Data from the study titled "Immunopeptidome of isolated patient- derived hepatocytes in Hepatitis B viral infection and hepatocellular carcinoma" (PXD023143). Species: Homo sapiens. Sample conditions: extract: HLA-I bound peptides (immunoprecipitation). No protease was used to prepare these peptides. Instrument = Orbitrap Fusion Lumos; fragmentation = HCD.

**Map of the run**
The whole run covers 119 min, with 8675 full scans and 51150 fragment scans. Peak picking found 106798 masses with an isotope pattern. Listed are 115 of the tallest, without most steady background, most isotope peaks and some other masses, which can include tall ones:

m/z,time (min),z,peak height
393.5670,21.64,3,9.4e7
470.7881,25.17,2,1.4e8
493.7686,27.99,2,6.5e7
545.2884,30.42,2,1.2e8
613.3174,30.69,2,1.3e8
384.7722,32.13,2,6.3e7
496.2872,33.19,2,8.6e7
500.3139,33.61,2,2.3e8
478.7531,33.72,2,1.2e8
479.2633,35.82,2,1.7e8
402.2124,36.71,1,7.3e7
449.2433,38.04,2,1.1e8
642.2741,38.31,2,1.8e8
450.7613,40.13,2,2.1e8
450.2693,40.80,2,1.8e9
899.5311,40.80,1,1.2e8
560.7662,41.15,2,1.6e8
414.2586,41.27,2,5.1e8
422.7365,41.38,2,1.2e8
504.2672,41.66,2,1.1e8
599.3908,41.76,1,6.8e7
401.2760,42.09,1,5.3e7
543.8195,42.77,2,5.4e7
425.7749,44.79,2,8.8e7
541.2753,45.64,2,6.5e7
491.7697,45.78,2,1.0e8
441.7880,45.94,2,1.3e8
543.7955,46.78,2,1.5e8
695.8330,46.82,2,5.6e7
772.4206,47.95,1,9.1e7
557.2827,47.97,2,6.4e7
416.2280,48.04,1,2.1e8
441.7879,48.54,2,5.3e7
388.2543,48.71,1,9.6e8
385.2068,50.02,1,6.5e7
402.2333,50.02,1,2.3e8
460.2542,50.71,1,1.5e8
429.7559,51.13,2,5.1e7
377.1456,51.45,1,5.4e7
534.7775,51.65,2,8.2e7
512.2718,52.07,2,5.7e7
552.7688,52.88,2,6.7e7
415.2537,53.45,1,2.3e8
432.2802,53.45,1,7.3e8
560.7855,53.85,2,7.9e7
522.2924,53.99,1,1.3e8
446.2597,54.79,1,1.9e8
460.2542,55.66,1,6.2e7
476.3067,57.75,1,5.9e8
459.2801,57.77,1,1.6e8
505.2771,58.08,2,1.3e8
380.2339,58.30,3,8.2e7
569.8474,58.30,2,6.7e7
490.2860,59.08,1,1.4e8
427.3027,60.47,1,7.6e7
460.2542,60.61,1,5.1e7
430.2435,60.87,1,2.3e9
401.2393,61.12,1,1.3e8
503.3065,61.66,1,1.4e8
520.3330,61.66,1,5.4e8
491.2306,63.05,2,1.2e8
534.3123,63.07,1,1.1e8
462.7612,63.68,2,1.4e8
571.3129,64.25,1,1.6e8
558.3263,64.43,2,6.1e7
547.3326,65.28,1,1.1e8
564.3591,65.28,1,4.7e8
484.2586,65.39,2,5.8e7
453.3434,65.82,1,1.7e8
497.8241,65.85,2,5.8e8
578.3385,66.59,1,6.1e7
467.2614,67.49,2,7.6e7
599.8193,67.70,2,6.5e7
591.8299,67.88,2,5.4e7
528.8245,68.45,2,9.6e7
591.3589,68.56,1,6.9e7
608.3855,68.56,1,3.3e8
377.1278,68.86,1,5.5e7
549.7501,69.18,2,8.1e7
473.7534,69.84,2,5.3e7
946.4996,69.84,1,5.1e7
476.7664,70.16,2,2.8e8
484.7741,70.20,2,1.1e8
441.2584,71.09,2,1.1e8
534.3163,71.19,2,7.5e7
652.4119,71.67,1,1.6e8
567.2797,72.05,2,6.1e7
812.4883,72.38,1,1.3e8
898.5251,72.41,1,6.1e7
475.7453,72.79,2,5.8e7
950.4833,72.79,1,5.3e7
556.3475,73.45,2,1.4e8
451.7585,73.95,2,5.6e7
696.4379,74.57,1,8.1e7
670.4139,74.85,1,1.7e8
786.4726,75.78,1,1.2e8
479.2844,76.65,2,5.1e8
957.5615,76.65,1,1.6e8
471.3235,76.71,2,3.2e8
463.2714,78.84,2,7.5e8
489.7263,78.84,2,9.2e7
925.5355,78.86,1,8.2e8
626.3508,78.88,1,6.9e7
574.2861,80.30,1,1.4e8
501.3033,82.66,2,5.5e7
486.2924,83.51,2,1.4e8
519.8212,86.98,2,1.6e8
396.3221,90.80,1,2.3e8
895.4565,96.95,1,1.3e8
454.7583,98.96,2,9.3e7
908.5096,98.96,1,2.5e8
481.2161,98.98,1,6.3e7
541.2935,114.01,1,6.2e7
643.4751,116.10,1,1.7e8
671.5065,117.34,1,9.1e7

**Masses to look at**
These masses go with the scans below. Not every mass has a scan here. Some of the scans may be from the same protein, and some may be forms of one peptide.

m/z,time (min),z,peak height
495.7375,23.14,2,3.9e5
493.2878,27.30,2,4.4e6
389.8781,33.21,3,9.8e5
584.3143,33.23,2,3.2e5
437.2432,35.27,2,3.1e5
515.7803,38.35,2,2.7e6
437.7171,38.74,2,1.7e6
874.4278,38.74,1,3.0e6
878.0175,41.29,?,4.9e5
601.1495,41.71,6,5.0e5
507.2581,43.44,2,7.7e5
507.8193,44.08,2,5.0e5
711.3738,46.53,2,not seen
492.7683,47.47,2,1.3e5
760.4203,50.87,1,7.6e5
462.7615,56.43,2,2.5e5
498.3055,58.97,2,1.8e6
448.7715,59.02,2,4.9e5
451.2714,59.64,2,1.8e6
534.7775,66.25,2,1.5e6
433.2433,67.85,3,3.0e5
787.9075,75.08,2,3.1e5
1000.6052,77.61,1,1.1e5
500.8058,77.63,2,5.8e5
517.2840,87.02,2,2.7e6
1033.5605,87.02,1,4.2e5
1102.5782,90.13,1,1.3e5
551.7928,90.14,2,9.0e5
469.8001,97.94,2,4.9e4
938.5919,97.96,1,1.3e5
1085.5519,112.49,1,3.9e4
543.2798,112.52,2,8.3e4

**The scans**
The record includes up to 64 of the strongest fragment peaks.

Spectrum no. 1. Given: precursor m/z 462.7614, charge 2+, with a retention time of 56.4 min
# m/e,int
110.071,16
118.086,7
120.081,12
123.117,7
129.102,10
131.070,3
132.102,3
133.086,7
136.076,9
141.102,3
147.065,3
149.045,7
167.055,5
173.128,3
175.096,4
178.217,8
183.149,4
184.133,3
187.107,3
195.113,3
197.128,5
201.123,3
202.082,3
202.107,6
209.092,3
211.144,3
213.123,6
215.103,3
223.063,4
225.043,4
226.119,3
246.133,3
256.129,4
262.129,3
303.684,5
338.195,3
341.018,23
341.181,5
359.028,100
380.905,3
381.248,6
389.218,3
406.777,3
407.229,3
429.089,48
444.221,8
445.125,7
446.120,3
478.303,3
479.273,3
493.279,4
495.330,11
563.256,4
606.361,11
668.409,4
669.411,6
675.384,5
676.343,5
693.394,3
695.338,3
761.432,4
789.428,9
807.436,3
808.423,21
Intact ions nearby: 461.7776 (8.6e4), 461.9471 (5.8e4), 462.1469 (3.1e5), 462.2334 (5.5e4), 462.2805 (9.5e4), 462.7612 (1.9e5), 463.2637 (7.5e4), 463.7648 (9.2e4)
Suggested sequence: IPLGPQSNV
Match probability: 0.90
Fragment matches: y1 +V 118.086, b2 +IP 211.144, b4 +LG 381.248, b5 +P 478.303, b6 +Q 606.361, b7 +S 693.394, b8 +N 807.436, y2-NH3 215.103, b7-H2O 675.384, b8-H2O 789.428, a2 183.149

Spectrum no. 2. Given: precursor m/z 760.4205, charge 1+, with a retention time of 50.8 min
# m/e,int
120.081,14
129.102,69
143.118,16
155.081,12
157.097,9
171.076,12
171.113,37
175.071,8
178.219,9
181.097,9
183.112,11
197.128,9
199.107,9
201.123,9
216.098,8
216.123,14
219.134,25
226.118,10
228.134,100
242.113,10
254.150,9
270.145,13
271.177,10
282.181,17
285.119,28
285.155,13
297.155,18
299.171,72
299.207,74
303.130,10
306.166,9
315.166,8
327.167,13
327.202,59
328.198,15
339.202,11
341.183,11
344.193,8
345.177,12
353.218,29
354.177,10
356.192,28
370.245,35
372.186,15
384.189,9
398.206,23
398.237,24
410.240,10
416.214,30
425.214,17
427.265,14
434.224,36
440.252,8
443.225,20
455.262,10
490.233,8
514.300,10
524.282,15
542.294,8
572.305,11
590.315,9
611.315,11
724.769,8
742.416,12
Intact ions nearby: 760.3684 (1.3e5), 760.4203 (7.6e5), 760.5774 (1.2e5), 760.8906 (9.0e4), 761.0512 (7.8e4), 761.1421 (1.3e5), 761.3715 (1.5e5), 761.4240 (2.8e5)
Suggested sequence: AVGVAGSSL
Match probability: 0.99
Fragment matches: y2 +SL 219.134, y3 +S 306.166, y5 +AG 434.224, y7 +GV 590.315, b2 +AV 171.113, b3 +G 228.134, b4 +V 327.202, b5 +A 398.237, b6 +G 455.262, b7 +S 542.294, y2-H2O 201.123, y4-H2O 345.177, y5-H2O 416.214, y7-H2O 572.305, b7-H2O 524.282, b8-H2O 611.315, a2 143.118, a4 299.207, a5 370.245, a6 427.265, a7 514.300, precursor-H2O 742.416, AGS internal 216.098, GVAG internal 285.155, AGSS internal 303.130, VAGS internal 315.166

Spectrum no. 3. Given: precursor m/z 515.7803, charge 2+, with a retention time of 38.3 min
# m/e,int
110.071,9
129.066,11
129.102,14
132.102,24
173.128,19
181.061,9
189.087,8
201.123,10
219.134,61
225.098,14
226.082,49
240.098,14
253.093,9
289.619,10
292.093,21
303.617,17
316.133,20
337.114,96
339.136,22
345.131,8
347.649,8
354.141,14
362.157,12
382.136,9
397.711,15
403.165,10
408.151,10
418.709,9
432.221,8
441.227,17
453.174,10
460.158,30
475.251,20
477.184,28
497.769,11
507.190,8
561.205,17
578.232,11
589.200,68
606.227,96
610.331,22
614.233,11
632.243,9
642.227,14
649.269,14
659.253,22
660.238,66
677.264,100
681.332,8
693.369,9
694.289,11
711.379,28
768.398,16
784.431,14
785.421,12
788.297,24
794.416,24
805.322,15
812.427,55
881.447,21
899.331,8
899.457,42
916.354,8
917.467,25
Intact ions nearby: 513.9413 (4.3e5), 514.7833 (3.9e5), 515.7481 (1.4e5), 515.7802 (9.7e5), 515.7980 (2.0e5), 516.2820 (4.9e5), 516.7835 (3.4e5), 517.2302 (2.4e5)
Suggested sequence: LPRQDTTSI
Match probability: 0.99
Fragment matches: y1 +I 132.102, y2 +S 219.134, y8 917.467, b5 610.331, b6 +T 711.379, b7 +T 812.427, b8 +S 899.457, y2-H2O 201.123, b6-H2O 693.369, b7-H2O 794.416, b7-H2O++ 397.711, b8-H2O 881.447, b8-H2O++ 441.227, a7 784.431

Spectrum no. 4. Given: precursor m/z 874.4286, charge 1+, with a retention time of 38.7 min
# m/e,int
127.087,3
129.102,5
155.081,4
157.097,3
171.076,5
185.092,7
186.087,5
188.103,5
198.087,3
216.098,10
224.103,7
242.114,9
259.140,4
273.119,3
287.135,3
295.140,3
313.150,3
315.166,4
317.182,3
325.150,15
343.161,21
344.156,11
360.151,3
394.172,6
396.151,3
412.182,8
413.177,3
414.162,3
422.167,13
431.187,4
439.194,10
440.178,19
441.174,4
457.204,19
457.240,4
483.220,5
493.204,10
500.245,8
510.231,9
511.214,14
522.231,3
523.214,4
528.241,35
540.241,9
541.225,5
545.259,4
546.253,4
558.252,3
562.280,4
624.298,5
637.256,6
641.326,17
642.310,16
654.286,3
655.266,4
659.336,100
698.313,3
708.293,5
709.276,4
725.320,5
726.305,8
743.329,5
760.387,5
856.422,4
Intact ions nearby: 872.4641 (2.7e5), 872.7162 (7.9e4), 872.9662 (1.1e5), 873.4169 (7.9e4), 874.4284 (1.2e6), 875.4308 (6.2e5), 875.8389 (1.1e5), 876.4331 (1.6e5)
Suggested sequence: NTPSGTNAL
Match probability: 0.99
Fragment matches: y3 +NAL 317.182, y6 +SGT 562.280, y7 +P 659.336, y8 +T 760.387, b2 +NT 216.098, b3 +P 313.150, b5 +SG 457.204, b6 +T 558.252, b8 +NA 743.329, y5-H2O 457.240, y6-NH3 545.259, y7-H2O 641.326, y7-NH3 642.310, b5-H2O 439.194, b5-NH3 440.178, b6-H2O 540.241, b6-NH3 541.225, b7-H2O 654.286, b7-NH3 655.266, b8-H2O 725.320, b8-NH3 726.305, a2 188.103, precursor-H2O 856.422, PS-CO internal 157.097, PS internal 185.092, NA internal 186.087, PSG-H2O internal 224.103, PSG internal 242.114, GTN internal 273.119, TNA internal 287.135, TPSG internal 343.161, GTNA internal 344.156, SGTN internal 360.151, PSGTNA internal 528.241

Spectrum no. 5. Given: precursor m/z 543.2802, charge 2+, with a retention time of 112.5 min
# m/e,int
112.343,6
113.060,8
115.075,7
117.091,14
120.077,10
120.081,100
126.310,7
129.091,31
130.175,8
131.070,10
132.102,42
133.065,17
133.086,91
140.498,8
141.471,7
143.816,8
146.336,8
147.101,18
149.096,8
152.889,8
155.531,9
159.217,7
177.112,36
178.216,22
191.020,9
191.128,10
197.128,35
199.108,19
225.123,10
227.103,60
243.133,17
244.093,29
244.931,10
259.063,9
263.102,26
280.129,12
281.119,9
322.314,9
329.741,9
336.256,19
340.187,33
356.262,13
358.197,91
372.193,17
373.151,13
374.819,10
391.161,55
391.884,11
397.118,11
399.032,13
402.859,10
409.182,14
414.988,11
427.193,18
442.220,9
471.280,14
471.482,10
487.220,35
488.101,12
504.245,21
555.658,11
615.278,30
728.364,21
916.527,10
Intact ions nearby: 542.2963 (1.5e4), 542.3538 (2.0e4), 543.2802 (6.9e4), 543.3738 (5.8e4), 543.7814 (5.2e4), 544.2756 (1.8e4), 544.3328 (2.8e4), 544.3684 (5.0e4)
Suggested sequence: [Gln->pyro-Glu]-QLFDQIPEL
Match probability: 0.95
Fragment matches: y1 +L 132.102, y3 +PE 358.197, y4 +I 471.280, b2 +[Gln->pyro-Glu]-QL 225.123, b3 +F 372.193, b4 +D 487.220, b5 +Q 615.278, b6 +I 728.364, y2-H2O 243.133, y3-H2O 340.187, a2 197.128, FDQ internal 391.161, LFDQ internal 504.245, F immonium 120.081

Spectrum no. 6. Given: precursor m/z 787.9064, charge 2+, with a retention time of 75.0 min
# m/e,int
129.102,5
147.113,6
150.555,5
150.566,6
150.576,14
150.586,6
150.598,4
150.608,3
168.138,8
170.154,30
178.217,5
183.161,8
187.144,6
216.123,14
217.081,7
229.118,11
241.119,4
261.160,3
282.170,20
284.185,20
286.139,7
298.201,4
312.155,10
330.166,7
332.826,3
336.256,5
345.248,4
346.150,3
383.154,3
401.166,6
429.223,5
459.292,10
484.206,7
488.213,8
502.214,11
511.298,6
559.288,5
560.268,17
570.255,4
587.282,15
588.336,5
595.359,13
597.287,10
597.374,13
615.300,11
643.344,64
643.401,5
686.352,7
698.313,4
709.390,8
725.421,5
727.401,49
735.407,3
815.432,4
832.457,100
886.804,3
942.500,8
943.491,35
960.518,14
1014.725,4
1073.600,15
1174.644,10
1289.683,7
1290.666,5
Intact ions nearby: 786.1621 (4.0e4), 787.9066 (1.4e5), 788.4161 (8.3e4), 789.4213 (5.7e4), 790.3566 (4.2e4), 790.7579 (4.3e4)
Suggested sequence: GDLDTLQPFENVVK
Match probability: 0.99
Fragment matches: y1 +K 147.113, y3 +VV 345.248, y4 +N 459.292, y5 +E 588.336, y6 +F 735.407, y7 +P 832.457, y8 +Q 960.518, y9 +L 1073.600, y10 +T 1174.644, y11 +D 1289.683, b3 +GDL 286.139, b4 +D 401.166, b5 +T 502.214, b6 +L 615.300, y1-H2O 129.102, y7-NH3 815.432, y8-H2O 942.500, y8-NH3 943.491, b4-H2O 383.154, b5-H2O 484.206, b6-H2O 597.287, LDT-H2O internal 312.155, LDT internal 330.166, PFEN internal 488.213, PFENV internal 587.282, PFENVV internal 686.352

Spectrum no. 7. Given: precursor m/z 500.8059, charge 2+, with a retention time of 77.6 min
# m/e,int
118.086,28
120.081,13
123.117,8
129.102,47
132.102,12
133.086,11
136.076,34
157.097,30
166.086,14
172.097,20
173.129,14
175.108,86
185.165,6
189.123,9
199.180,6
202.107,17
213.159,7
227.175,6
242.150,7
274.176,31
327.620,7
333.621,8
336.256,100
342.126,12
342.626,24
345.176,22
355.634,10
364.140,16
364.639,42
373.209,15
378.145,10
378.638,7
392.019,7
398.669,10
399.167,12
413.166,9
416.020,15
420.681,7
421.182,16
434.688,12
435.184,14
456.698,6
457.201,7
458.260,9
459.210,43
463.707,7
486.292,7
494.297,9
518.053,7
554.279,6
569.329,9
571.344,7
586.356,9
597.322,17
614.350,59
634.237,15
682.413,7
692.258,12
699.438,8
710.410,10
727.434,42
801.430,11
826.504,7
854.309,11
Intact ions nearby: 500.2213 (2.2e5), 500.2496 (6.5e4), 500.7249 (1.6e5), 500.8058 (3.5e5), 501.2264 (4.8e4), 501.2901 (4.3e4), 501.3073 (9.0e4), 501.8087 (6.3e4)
Suggested sequence: LLTSAQLVGV
Match probability: 0.99
Fragment matches: y1 +V 118.086, y2 +G 175.108, y3 +V 274.176, y6 +AQL 586.356, b2 +LL 227.175, b5 +TSA 486.292, b6 +Q 614.350, b7 +L 727.434, b8 +V 826.504, y2-H2O 157.097, y6-NH3 569.329, b6-NH3 597.322, b7-NH3 710.410, a2 199.180, a7 699.438, LTSA internal 373.209

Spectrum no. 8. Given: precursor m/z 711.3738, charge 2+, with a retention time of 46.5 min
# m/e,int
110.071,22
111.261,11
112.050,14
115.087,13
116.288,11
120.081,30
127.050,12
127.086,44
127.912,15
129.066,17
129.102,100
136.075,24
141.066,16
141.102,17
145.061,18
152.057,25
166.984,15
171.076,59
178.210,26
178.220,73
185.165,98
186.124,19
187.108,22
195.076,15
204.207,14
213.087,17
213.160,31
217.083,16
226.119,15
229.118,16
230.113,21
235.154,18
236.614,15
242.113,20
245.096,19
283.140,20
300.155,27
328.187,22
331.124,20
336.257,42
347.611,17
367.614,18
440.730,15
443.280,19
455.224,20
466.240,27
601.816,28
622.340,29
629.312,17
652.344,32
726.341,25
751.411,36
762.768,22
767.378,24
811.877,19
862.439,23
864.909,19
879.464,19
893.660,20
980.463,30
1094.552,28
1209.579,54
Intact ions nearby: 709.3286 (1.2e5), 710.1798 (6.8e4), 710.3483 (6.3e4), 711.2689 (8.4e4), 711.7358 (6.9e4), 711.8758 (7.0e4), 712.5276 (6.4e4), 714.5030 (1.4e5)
Suggested sequence: LVDSGAQVSVVHPN
Match probability: 0.99
Fragment matches: y2 +PN 230.113, y4 +VH 466.240, y6 +SV 652.344, y7 +V 751.411, y8 +Q 879.464, y11 +SGA 1094.552, y12 +D 1209.579, b2 +LV 213.160, b3 +D 328.187, y2-NH3 213.087, y8-NH3 862.439, a2 185.165, DSGA internal 331.124, H immonium 110.071

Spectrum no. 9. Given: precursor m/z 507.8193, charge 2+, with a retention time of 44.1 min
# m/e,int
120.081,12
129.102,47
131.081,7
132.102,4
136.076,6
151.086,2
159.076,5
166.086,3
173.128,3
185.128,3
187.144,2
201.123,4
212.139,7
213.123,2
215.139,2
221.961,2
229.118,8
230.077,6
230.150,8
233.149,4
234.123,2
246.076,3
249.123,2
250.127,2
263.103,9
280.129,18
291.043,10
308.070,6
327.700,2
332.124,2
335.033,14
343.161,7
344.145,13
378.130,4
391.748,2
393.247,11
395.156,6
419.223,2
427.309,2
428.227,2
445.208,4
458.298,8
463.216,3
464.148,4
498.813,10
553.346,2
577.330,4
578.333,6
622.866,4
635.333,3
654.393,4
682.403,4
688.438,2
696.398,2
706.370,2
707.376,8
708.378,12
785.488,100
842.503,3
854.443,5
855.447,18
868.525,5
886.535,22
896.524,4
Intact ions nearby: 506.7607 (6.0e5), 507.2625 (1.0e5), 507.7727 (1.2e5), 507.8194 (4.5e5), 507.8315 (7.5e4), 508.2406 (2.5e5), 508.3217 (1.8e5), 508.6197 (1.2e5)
Suggested sequence: KTPSRVITL
Match probability: 0.99
Fragment matches: y1 +L 132.102, y2 +T 233.149, y6 688.438, y7 +P 785.488, y7++ 393.247, y8 +T 886.535, b2 +KT 230.150, b7++ 391.748, y2-H2O 215.139, y8-H2O 868.525, b2-H2O 212.139, b2-NH3 213.123, precursor-H2O++ 498.813, PSRVI internal 553.346, PSRVIT internal 654.393

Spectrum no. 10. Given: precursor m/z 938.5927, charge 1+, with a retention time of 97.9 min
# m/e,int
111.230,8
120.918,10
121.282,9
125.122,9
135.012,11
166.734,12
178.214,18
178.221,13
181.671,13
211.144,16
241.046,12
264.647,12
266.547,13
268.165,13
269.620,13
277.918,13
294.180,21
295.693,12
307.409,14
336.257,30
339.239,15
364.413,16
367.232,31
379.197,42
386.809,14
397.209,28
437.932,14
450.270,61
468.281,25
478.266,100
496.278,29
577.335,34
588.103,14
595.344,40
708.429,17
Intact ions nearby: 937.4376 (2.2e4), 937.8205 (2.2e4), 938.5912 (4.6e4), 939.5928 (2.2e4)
Suggested sequence: IPGEVVLVL
Match probability: 0.99
Fragment matches: b2 +IP 211.144, b3 +G 268.165, b4 +E 397.209, b5 +V 496.278, b6 +V 595.344, b7 +L 708.429, b4-H2O 379.197, b5-H2O 478.266, b6-H2O 577.335, a5 468.281

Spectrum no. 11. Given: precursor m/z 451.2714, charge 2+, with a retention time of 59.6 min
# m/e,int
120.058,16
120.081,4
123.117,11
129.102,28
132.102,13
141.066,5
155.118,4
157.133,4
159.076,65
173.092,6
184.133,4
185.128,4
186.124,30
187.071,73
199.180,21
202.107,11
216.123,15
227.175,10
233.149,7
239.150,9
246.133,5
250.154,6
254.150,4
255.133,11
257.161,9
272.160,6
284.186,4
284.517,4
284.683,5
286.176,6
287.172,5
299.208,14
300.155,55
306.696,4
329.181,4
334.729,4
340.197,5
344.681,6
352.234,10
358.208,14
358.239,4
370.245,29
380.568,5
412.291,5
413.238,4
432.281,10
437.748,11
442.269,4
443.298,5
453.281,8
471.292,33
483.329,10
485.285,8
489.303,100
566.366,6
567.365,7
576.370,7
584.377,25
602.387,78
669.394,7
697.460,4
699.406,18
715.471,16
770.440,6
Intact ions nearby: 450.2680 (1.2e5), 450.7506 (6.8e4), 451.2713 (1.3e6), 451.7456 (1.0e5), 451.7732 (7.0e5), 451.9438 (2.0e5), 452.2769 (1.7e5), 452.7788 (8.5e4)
Suggested sequence: DALLGKATI
Match probability: 0.99
Fragment matches: y1 +I 132.102, y2 +T 233.149, y4 +KA 432.281, y5 +G 489.303, y6 +L 602.387, y7 +L 715.471, y7++ 358.239, b2 +DA 187.071, b3 +L 300.155, b4 +L 413.238, b7 +GKA 669.394, b8 +T 770.440, y3-H2O 286.176, y5-H2O 471.292, y6-H2O 584.377, y7-H2O 697.460, a2 159.076, a3 272.160, precursor-H2O++ 442.269, AL-CO internal 157.133, AT internal 173.092, AL internal 185.128, GK internal 186.124, LL-CO internal 199.180, LL internal 227.175, GKA internal 257.161, LGK internal 299.208, GKAT internal 358.208, LGKA internal 370.245, LLGK internal 412.291

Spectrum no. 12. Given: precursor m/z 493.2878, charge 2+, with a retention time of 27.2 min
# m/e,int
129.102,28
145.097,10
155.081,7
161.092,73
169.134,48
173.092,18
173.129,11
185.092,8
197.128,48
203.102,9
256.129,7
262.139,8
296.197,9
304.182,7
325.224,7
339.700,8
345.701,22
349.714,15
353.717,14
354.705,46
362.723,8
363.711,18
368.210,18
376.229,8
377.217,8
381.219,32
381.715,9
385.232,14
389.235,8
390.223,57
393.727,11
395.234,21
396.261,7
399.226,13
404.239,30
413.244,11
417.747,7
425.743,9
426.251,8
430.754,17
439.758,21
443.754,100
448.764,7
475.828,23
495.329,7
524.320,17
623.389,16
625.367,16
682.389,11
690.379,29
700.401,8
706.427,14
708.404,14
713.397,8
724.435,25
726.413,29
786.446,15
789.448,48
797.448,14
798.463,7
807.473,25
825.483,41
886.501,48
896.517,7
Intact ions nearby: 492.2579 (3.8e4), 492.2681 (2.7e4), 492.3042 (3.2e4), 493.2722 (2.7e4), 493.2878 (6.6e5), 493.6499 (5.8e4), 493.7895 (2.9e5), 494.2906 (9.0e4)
Suggested sequence: VPVKAQTTAA
Match probability: 0.99
Fragment matches: y2 +AA 161.092, y3 +T 262.139, y7 690.379, y8 +V 789.448, y9 +P 886.501, y9++ 443.754, b2 +VP 197.128, b3 +V 296.197, b5 +KA 495.329, b6 +Q 623.389, b7 +T 724.435, b7++ 362.723, b8 +T 825.483, b8++ 413.244, b9 +A 896.517, b9++ 448.764, b7-H2O 706.427, b7-H2O++ 353.717, b8-H2O 807.473, b8-H2O++ 404.239, b9-H2O++ 439.758, a2 169.134, TA-CO internal 145.097, TA-H2O internal 155.081, TA internal 173.092, TT-H2O internal 185.092, TT internal 203.102, PVK internal 325.224, PVKA internal 396.261, PVKAQ internal 524.320, PVKAQT internal 625.367

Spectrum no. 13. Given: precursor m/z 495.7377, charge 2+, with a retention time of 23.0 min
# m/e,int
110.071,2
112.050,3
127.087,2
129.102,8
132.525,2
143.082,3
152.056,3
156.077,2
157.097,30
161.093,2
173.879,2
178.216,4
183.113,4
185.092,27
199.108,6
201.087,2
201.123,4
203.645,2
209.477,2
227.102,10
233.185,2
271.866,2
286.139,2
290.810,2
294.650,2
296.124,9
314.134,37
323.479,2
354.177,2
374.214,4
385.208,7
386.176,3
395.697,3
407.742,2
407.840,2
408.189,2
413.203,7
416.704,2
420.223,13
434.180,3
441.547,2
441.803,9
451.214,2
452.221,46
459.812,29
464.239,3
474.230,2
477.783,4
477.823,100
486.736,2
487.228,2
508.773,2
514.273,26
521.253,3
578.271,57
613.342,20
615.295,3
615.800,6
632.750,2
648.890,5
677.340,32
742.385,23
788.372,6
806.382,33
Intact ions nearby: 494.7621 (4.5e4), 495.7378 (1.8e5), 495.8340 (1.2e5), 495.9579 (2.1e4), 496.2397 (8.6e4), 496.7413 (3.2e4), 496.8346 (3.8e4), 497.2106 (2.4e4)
Suggested sequence: SPEVGM[Oxidation]RQA
Match probability: 0.99
Fragment matches: y3 +RQA 374.214, y4 +M[Oxidation] 521.253, y5 +G 578.271, y6 +V 677.340, y7 +E 806.382, y8++ +P 452.221, b2 +SP 185.092, b3 +E 314.134, b4 +V 413.203, b8++ 451.214, y2-NH3 201.087, y5-CH4SO 514.273, y6-CH4SO 613.342, y7-CH4SO 742.385, y7-H2O 788.372, y8-CH4SO++ 420.223, b3-H2O 296.124, a2 157.097, a3 286.139, a4 385.208, precursor-H2O++ 486.736, precursor-NH3++ 487.228, PE-CO internal 199.108, PE internal 227.102

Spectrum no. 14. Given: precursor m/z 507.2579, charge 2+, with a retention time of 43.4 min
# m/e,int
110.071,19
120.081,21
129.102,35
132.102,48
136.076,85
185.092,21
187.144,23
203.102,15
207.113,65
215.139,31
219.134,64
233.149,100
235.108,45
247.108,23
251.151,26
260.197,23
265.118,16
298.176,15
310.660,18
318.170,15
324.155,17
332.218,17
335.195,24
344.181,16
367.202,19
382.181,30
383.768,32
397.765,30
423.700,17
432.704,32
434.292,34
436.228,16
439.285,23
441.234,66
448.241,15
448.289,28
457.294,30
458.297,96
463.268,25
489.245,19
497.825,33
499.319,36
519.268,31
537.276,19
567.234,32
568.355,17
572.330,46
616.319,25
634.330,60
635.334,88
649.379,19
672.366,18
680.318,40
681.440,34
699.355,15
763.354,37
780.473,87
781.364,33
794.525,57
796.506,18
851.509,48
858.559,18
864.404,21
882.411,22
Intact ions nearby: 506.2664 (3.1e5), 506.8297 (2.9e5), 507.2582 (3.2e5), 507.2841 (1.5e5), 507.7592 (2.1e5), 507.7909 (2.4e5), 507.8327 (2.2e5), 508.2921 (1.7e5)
Suggested sequence: M[Oxidation]PHGQLTTI
Match probability: 0.98
Fragment matches: y1 +I 132.102, y2 +T 233.149, b5 567.234, b6 +L 680.318, b7 +T 781.364, b8 +T 882.411, y2-H2O 215.139, b6-CH4SO 616.319, b7-H2O 763.354, b7-H2O++ 382.181, b8-H2O 864.404, b8-H2O++ 432.704, HGQL internal 436.228, PHGQLT internal 634.330, H immonium 110.071
Probable co-eluting peptide: VPRSKILTV (2+, m/z 506.83): y2 219.134, y3 332.218, b5 568.355, b6 681.440, b7 794.525

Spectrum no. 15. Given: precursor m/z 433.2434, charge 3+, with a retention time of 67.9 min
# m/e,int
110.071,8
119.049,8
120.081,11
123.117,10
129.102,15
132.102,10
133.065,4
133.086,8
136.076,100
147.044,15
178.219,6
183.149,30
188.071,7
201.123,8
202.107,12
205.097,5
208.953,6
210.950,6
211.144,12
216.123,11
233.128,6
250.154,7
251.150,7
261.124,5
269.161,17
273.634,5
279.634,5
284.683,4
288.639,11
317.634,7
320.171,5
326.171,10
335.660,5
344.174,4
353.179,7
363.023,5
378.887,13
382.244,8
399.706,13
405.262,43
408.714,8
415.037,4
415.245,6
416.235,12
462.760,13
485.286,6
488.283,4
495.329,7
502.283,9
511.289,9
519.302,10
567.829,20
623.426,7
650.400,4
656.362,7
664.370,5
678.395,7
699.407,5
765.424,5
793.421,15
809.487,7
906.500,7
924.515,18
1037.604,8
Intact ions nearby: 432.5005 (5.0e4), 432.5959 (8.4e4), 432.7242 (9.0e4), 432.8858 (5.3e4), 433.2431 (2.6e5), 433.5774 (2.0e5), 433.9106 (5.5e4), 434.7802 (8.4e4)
Suggested sequence: YPLDGEKILHI
Match probability: 0.99
Fragment matches: y1 +I 132.102, y2 +H 269.161, y3 +L 382.244, y4 +I 495.329, y5 +K 623.426, y7 +GE 809.487, y8 +D 924.515, y8++ 462.760, y9 +L 1037.604, y9++ 519.302, y10++ +P 567.829, y10+++ 378.887, b2 +YP 261.124, y2-H2O 251.150, y8-H2O 906.500, a2 233.128, PLD internal 326.171, H immonium 110.071, Y immonium 136.076

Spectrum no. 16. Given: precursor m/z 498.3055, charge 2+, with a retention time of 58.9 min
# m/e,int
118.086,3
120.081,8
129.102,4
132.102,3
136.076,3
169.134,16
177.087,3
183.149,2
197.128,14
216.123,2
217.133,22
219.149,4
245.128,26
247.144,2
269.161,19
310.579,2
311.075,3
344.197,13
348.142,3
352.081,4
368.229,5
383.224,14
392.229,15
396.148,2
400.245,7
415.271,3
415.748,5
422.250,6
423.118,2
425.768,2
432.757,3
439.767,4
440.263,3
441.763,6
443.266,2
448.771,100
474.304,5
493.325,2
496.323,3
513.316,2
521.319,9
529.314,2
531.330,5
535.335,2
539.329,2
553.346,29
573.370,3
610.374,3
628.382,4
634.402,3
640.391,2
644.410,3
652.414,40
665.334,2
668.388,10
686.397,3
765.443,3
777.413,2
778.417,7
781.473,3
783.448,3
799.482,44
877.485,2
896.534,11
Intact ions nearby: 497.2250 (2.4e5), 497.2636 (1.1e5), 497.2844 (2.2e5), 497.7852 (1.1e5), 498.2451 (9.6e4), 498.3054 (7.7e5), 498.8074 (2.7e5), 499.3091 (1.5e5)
Suggested sequence: VPFVGKVHI
Match probability: 0.99
Fragment matches: y1 +I 132.102, y2 +H 269.161, y3 +V 368.229, y4 +K 496.323, y5 +G 553.346, y6 +V 652.414, y7 +F 799.482, y7++ 400.245, y8 +P 896.534, y8++ 448.771, b2 +VP 197.128, b3 +F 344.197, b4 +V 443.266, b6 +GK 628.382, b8++ +VH 432.757, b6-H2O 610.374, a2 169.134, a4 415.271, PF-CO internal 217.133, FV-CO internal 219.149, PF internal 245.128, FV internal 247.144, GKVH internal 422.250, PFVGK internal 529.314, F immonium 120.081

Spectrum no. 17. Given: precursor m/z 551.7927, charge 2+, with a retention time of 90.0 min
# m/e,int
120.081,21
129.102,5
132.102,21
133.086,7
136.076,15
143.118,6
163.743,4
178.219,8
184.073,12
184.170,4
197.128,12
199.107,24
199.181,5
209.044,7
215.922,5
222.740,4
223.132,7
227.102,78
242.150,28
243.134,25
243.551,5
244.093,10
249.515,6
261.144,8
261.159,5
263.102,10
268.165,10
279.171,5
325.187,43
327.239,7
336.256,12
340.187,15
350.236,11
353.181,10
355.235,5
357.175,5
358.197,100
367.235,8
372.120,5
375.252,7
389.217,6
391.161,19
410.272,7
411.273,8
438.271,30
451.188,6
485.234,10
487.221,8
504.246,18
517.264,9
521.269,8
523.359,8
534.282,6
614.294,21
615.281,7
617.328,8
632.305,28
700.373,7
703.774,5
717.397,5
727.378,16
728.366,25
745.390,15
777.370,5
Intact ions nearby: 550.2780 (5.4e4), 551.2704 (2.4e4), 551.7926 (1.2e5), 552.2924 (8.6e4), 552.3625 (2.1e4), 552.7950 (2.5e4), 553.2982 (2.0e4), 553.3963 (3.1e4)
Compared with scan 5, this peptide measures about 17.02 Da heavier. Recurring here: that scan's y1 and y3. Moved by the same mass: that scan's b2 to 242.150, b3 to 389.217, b4 to 504.246, b5 to 632.305, b6 to 745.390.
Suggested sequence: QLFDQIPEL
Match probability: 0.99
Fragment matches: y1 +L 132.102, y2 +E 261.144, y3 +P 358.197, b2 +QL 242.150, b3 +F 389.217, b4 +D 504.246, b5 +Q 632.305, b6 +I 745.390, y2-H2O 243.134, y3-H2O 340.187, b4-NH3 487.221, b5-H2O 614.294, b5-NH3 615.281, b6-H2O 727.378, b6-NH3 728.366, a6 717.397, PE-CO internal 199.107, PE internal 227.102, DQ internal 244.093, LF internal 261.159, FD internal 263.102, DQI internal 357.175, FDQ internal 391.161, F immonium 120.081

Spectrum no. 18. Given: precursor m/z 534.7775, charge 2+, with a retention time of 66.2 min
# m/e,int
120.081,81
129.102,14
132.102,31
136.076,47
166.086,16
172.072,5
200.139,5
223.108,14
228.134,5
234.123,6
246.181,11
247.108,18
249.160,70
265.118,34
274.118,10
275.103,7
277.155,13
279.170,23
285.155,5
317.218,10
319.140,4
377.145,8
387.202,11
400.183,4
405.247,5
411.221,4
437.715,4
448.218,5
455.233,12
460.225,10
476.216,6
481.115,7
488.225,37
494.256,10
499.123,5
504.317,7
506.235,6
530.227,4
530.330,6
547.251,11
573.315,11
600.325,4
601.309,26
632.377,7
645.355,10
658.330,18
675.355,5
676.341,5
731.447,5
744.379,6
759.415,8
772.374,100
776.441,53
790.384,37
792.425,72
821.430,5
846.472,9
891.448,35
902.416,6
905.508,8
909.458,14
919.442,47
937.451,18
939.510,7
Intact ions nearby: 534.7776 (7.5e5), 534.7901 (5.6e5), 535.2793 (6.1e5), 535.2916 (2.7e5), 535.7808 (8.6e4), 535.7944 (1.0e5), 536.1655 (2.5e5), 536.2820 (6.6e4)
Suggested sequence: EYGRIGNFI
Match probability: 0.99
Fragment matches: y1 +I 132.102, y2 +F 279.170, y7 776.441, y8 +Y 939.510, b4 506.235, b6 +IG 676.341, b7 +N 790.384, b8 +F 937.451, y7-NH3 759.415, b2-H2O 275.103, b4-H2O 488.225, b5-H2O 601.309, b6-H2O 658.330, b7-H2O 772.374, b8-H2O 919.442, b8-H2O++ 460.225, a2 265.118, a8 909.458, GN internal 172.072, IGN internal 285.155, GNF internal 319.140, F immonium 120.081, Y immonium 136.076

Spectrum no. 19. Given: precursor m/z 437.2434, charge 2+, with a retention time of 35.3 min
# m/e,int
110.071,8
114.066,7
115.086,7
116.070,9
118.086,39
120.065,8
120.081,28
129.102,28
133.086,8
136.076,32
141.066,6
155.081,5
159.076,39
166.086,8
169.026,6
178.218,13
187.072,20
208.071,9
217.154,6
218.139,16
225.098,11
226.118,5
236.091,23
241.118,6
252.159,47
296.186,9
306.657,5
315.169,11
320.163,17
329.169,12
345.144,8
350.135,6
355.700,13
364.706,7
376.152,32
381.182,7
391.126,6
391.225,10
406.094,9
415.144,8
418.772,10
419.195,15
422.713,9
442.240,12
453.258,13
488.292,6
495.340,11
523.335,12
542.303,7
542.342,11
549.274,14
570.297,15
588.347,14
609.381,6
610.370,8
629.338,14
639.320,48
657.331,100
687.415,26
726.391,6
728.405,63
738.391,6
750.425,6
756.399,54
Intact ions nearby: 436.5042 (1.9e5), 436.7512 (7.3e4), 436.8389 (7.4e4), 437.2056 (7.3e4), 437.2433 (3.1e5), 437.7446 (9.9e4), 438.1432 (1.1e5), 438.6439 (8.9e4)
Suggested sequence: DAVRQSVV
Match probability: 0.99
Fragment matches: y1 +V 118.086, y2 +V 217.154, y5 +RQS 588.347, y6 +V 687.415, b2 +DA 187.072, b4 +VR 442.240, b5 +Q 570.297, b6 +S 657.331, b6++ 329.169, b7 +V 756.399, b6-H2O 639.320, b6-H2O++ 320.163, b7-H2O 738.391, a2 159.076, a5 542.303, a6 629.338, a7 728.405, QSV internal 315.169

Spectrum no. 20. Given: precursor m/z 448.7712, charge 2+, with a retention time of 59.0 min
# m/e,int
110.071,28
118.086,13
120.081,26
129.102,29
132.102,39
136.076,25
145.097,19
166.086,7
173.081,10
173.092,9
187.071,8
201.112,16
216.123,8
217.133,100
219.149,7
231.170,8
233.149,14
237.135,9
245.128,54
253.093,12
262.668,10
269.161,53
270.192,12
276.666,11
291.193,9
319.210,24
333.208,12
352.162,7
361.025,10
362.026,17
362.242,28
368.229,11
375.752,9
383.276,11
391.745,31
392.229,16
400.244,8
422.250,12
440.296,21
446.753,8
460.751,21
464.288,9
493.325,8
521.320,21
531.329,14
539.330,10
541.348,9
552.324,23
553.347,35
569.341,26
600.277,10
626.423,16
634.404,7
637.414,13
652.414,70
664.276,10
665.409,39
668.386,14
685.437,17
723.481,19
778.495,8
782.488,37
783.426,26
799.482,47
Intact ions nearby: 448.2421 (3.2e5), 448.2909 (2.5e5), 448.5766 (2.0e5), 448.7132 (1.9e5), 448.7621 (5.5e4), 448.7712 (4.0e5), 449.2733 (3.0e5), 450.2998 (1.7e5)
Relative to scan 16, this peptide measures about 99.07 Da lighter. The peaks in common include scan 16's y1, y2, y3, y5, y6, y7 and y7++. Shifted by that mass: that scan's b3 to 245.128 (b2 here).
Suggested sequence: PFVGKVHI
Match probability: 0.95
Fragment matches: y1 +I 132.102, y2 +H 269.161, y3 +V 368.229, y5 +GK 553.347, y6 +V 652.414, y7 +F 799.482, y7++ 400.244, b2 +PF 245.128, a2 217.133, GKVH internal 422.250, H immonium 110.071, F immonium 120.081

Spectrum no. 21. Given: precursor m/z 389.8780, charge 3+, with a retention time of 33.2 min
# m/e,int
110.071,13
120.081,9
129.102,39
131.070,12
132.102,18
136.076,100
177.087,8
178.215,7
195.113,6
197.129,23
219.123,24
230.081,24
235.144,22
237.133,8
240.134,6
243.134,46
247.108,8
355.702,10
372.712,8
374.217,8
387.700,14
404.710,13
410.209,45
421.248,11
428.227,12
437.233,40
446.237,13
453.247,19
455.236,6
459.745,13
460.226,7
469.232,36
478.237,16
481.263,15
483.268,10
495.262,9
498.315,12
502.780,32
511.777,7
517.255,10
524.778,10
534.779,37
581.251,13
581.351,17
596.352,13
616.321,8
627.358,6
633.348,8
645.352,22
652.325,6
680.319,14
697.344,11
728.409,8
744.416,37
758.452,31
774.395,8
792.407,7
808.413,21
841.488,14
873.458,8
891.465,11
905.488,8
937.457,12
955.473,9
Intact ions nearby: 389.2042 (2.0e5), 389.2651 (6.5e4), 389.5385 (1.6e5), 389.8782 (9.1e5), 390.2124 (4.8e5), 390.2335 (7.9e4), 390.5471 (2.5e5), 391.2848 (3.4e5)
Suggested sequence: VYM[Oxidation]NRVKEI
Match probability: 0.99
Fragment matches: y1 +I 132.102, y6 758.452, y7 +M[Oxidation] 905.488, y7++ 453.247, y8++ +Y 534.779, b5 680.319, y2-H2O 243.134, y7-CH4SO 841.488, y7-CH4SO++ 421.248, y8-CH4SO++ 502.780, b5-CH4SO 616.321, a2 235.144, a5 652.325, NRVK internal 498.315, M[Oxidation]NRV internal 517.255, YM[Oxidation]NR internal 581.251, Y immonium 136.076

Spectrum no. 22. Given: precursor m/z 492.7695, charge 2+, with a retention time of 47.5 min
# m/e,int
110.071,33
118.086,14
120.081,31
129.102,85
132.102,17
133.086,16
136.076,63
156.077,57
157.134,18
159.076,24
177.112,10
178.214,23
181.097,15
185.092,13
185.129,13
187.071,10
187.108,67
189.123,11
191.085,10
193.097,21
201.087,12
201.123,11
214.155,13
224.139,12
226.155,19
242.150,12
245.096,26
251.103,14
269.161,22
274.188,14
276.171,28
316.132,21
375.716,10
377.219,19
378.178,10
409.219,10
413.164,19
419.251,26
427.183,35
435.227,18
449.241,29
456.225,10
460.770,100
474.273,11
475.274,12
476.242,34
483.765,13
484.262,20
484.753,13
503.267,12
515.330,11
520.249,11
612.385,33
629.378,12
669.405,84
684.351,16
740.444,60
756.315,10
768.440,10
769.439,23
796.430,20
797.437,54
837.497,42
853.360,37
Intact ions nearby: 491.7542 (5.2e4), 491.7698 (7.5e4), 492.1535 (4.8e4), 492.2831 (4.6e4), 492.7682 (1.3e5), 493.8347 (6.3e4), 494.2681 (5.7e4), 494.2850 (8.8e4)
Suggested sequence: M[Oxidation]PAGPQIRV
Match probability: 0.99
Fragment matches: y1 +V 118.086, y2 +R 274.188, y4 +QI 515.330, y5 +P 612.385, y6 +G 669.405, y7 +A 740.444, y8 +P 837.497, y8++ 419.251, b2 +M[Oxidation]P 245.096, b3 +A 316.132, b2-CH4SO 181.097, precursor-CH4SO++ 460.770, precursor-H2O++ 483.765

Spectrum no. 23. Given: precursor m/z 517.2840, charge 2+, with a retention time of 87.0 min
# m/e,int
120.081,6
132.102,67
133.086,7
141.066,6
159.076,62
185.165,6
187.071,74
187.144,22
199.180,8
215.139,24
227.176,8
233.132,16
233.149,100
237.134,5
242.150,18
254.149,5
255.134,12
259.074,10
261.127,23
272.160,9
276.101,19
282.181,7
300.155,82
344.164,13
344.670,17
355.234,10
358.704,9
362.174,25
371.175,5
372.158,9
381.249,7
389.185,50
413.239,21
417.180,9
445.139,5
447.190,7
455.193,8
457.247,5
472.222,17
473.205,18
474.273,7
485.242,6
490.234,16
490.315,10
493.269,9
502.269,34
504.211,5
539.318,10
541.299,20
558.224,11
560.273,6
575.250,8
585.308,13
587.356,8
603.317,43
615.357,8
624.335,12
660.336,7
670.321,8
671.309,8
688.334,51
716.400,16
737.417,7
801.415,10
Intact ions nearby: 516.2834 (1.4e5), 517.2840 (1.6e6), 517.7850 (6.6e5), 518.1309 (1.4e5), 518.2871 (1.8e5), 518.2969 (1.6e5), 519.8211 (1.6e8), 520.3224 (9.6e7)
Suggested sequence: DALLQM[Oxidation]ITI
Match probability: 0.99
Fragment matches: y1 +I 132.102, y2 +T 233.149, y4 +M[Oxidation]I 493.269, b2 +DA 187.071, b3 +L 300.155, b4 +L 413.239, b5 +Q 541.299, b6 +M[Oxidation] 688.334, b7 +I 801.415, y2-H2O 215.139, y5-H2O 603.317, y6-H2O 716.400, b6-CH4SO 624.335, b6-H2O 670.321, b6-NH3 671.309, b7-CH4SO 737.417, a2 159.076, a3 272.160, a6 660.336, LL-CO internal 199.180, LL internal 227.176, M[Oxidation]I-CO internal 233.132, LQ internal 242.150, M[Oxidation]I internal 261.127, QM[Oxidation] internal 276.101, M[Oxidation]IT-H2O internal 344.164, LLQ internal 355.234, M[Oxidation]IT internal 362.174, LQM[Oxidation] internal 389.185, QM[Oxidation]IT internal 490.234, LLQM[Oxidation] internal 502.269

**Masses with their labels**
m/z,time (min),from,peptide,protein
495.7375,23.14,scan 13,SPEVGM[Oxidation]RQA,GCN1
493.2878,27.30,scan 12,VPVKAQTTAA,NFRKB
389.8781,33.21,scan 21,VYM[Oxidation]NRVKEI,C1D
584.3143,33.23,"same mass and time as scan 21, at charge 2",VYM[Oxidation]NRVKEI,C1D
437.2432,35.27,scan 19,DAVRQSVV,GCN1
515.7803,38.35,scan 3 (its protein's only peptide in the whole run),LPRQDTTSI,SLC35A1 (rests on one peptide)
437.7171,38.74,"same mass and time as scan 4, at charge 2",NTPSGTNAL,CELF1
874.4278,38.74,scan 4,NTPSGTNAL,CELF1
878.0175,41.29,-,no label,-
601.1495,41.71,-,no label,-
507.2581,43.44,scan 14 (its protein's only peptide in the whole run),M[Oxidation]PHGQLTTI,TOX (rests on one peptide)
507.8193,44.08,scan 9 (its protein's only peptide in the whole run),KTPSRVITL,TBC1D2 (rests on one peptide)
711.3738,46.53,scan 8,LVDSGAQVSVVHPN,ASPRV1
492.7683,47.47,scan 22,M[Oxidation]PAGPQIRV,NFRKB
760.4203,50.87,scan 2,AVGVAGSSL,LSM14A
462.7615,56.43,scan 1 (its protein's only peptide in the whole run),IPLGPQSNV,DDX41 (rests on one peptide)
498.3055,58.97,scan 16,VPFVGKVHI,GCH1
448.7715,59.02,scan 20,PFVGKVHI,GCH1
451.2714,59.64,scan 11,DALLGKATI,WWP1
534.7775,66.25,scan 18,EYGRIGNFI,SORD
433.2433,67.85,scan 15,YPLDGEKILHI,ACTR10
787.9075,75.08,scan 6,GDLDTLQPFENVVK,ASPRV1
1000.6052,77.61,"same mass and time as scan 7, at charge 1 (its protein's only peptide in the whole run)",LLTSAQLVGV,SYNJ2 (rests on one peptide)
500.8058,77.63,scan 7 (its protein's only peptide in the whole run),LLTSAQLVGV,SYNJ2 (rests on one peptide)
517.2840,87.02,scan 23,DALLQM[Oxidation]ITI,EEF2
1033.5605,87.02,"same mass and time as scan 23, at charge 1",DALLQM[Oxidation]ITI,EEF2
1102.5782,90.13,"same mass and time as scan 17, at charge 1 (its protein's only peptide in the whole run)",QLFDQIPEL,KDM8 (rests on one peptide)
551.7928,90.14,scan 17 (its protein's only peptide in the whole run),QLFDQIPEL,KDM8 (rests on one peptide)
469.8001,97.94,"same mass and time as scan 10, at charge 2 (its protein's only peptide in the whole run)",IPGEVVLVL,SLC26A10P (rests on one peptide)
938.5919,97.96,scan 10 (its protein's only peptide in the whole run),IPGEVVLVL,SLC26A10P (rests on one peptide)
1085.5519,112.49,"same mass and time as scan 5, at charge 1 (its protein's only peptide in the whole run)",[Gln->pyro-Glu]-QLFDQIPEL,KDM8 (rests on one peptide)
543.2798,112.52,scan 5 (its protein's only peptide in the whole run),[Gln->pyro-Glu]-QLFDQIPEL,KDM8 (rests on one peptide)

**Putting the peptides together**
- Scans 6 and 8: 2 peptides of Retroviral-like aspartic protease 1 (ASPRV1, Q53RT3). These scans cover residues 210-223 and 231-244 of its 343 residues.
- Scans 12 and 22: 2 peptides of Nuclear factor related to kappa-B-binding protein (NFRKB, Q6P4R8). These scans cover residues 830-838 and 856-865 of its 1299 residues.
- Scans 13 and 19: 2 peptides of Stalled ribosome sensor GCN1 (GCN1, Q92616). These scans cover residues 1313-1320 and 2162-2170 of its 2671 residues.
- Scans 16 and 20: 2 peptides of GTP cyclohydrolase 1 (GCH1, P30793). These scans cover residues 146-154 of its 250 residues.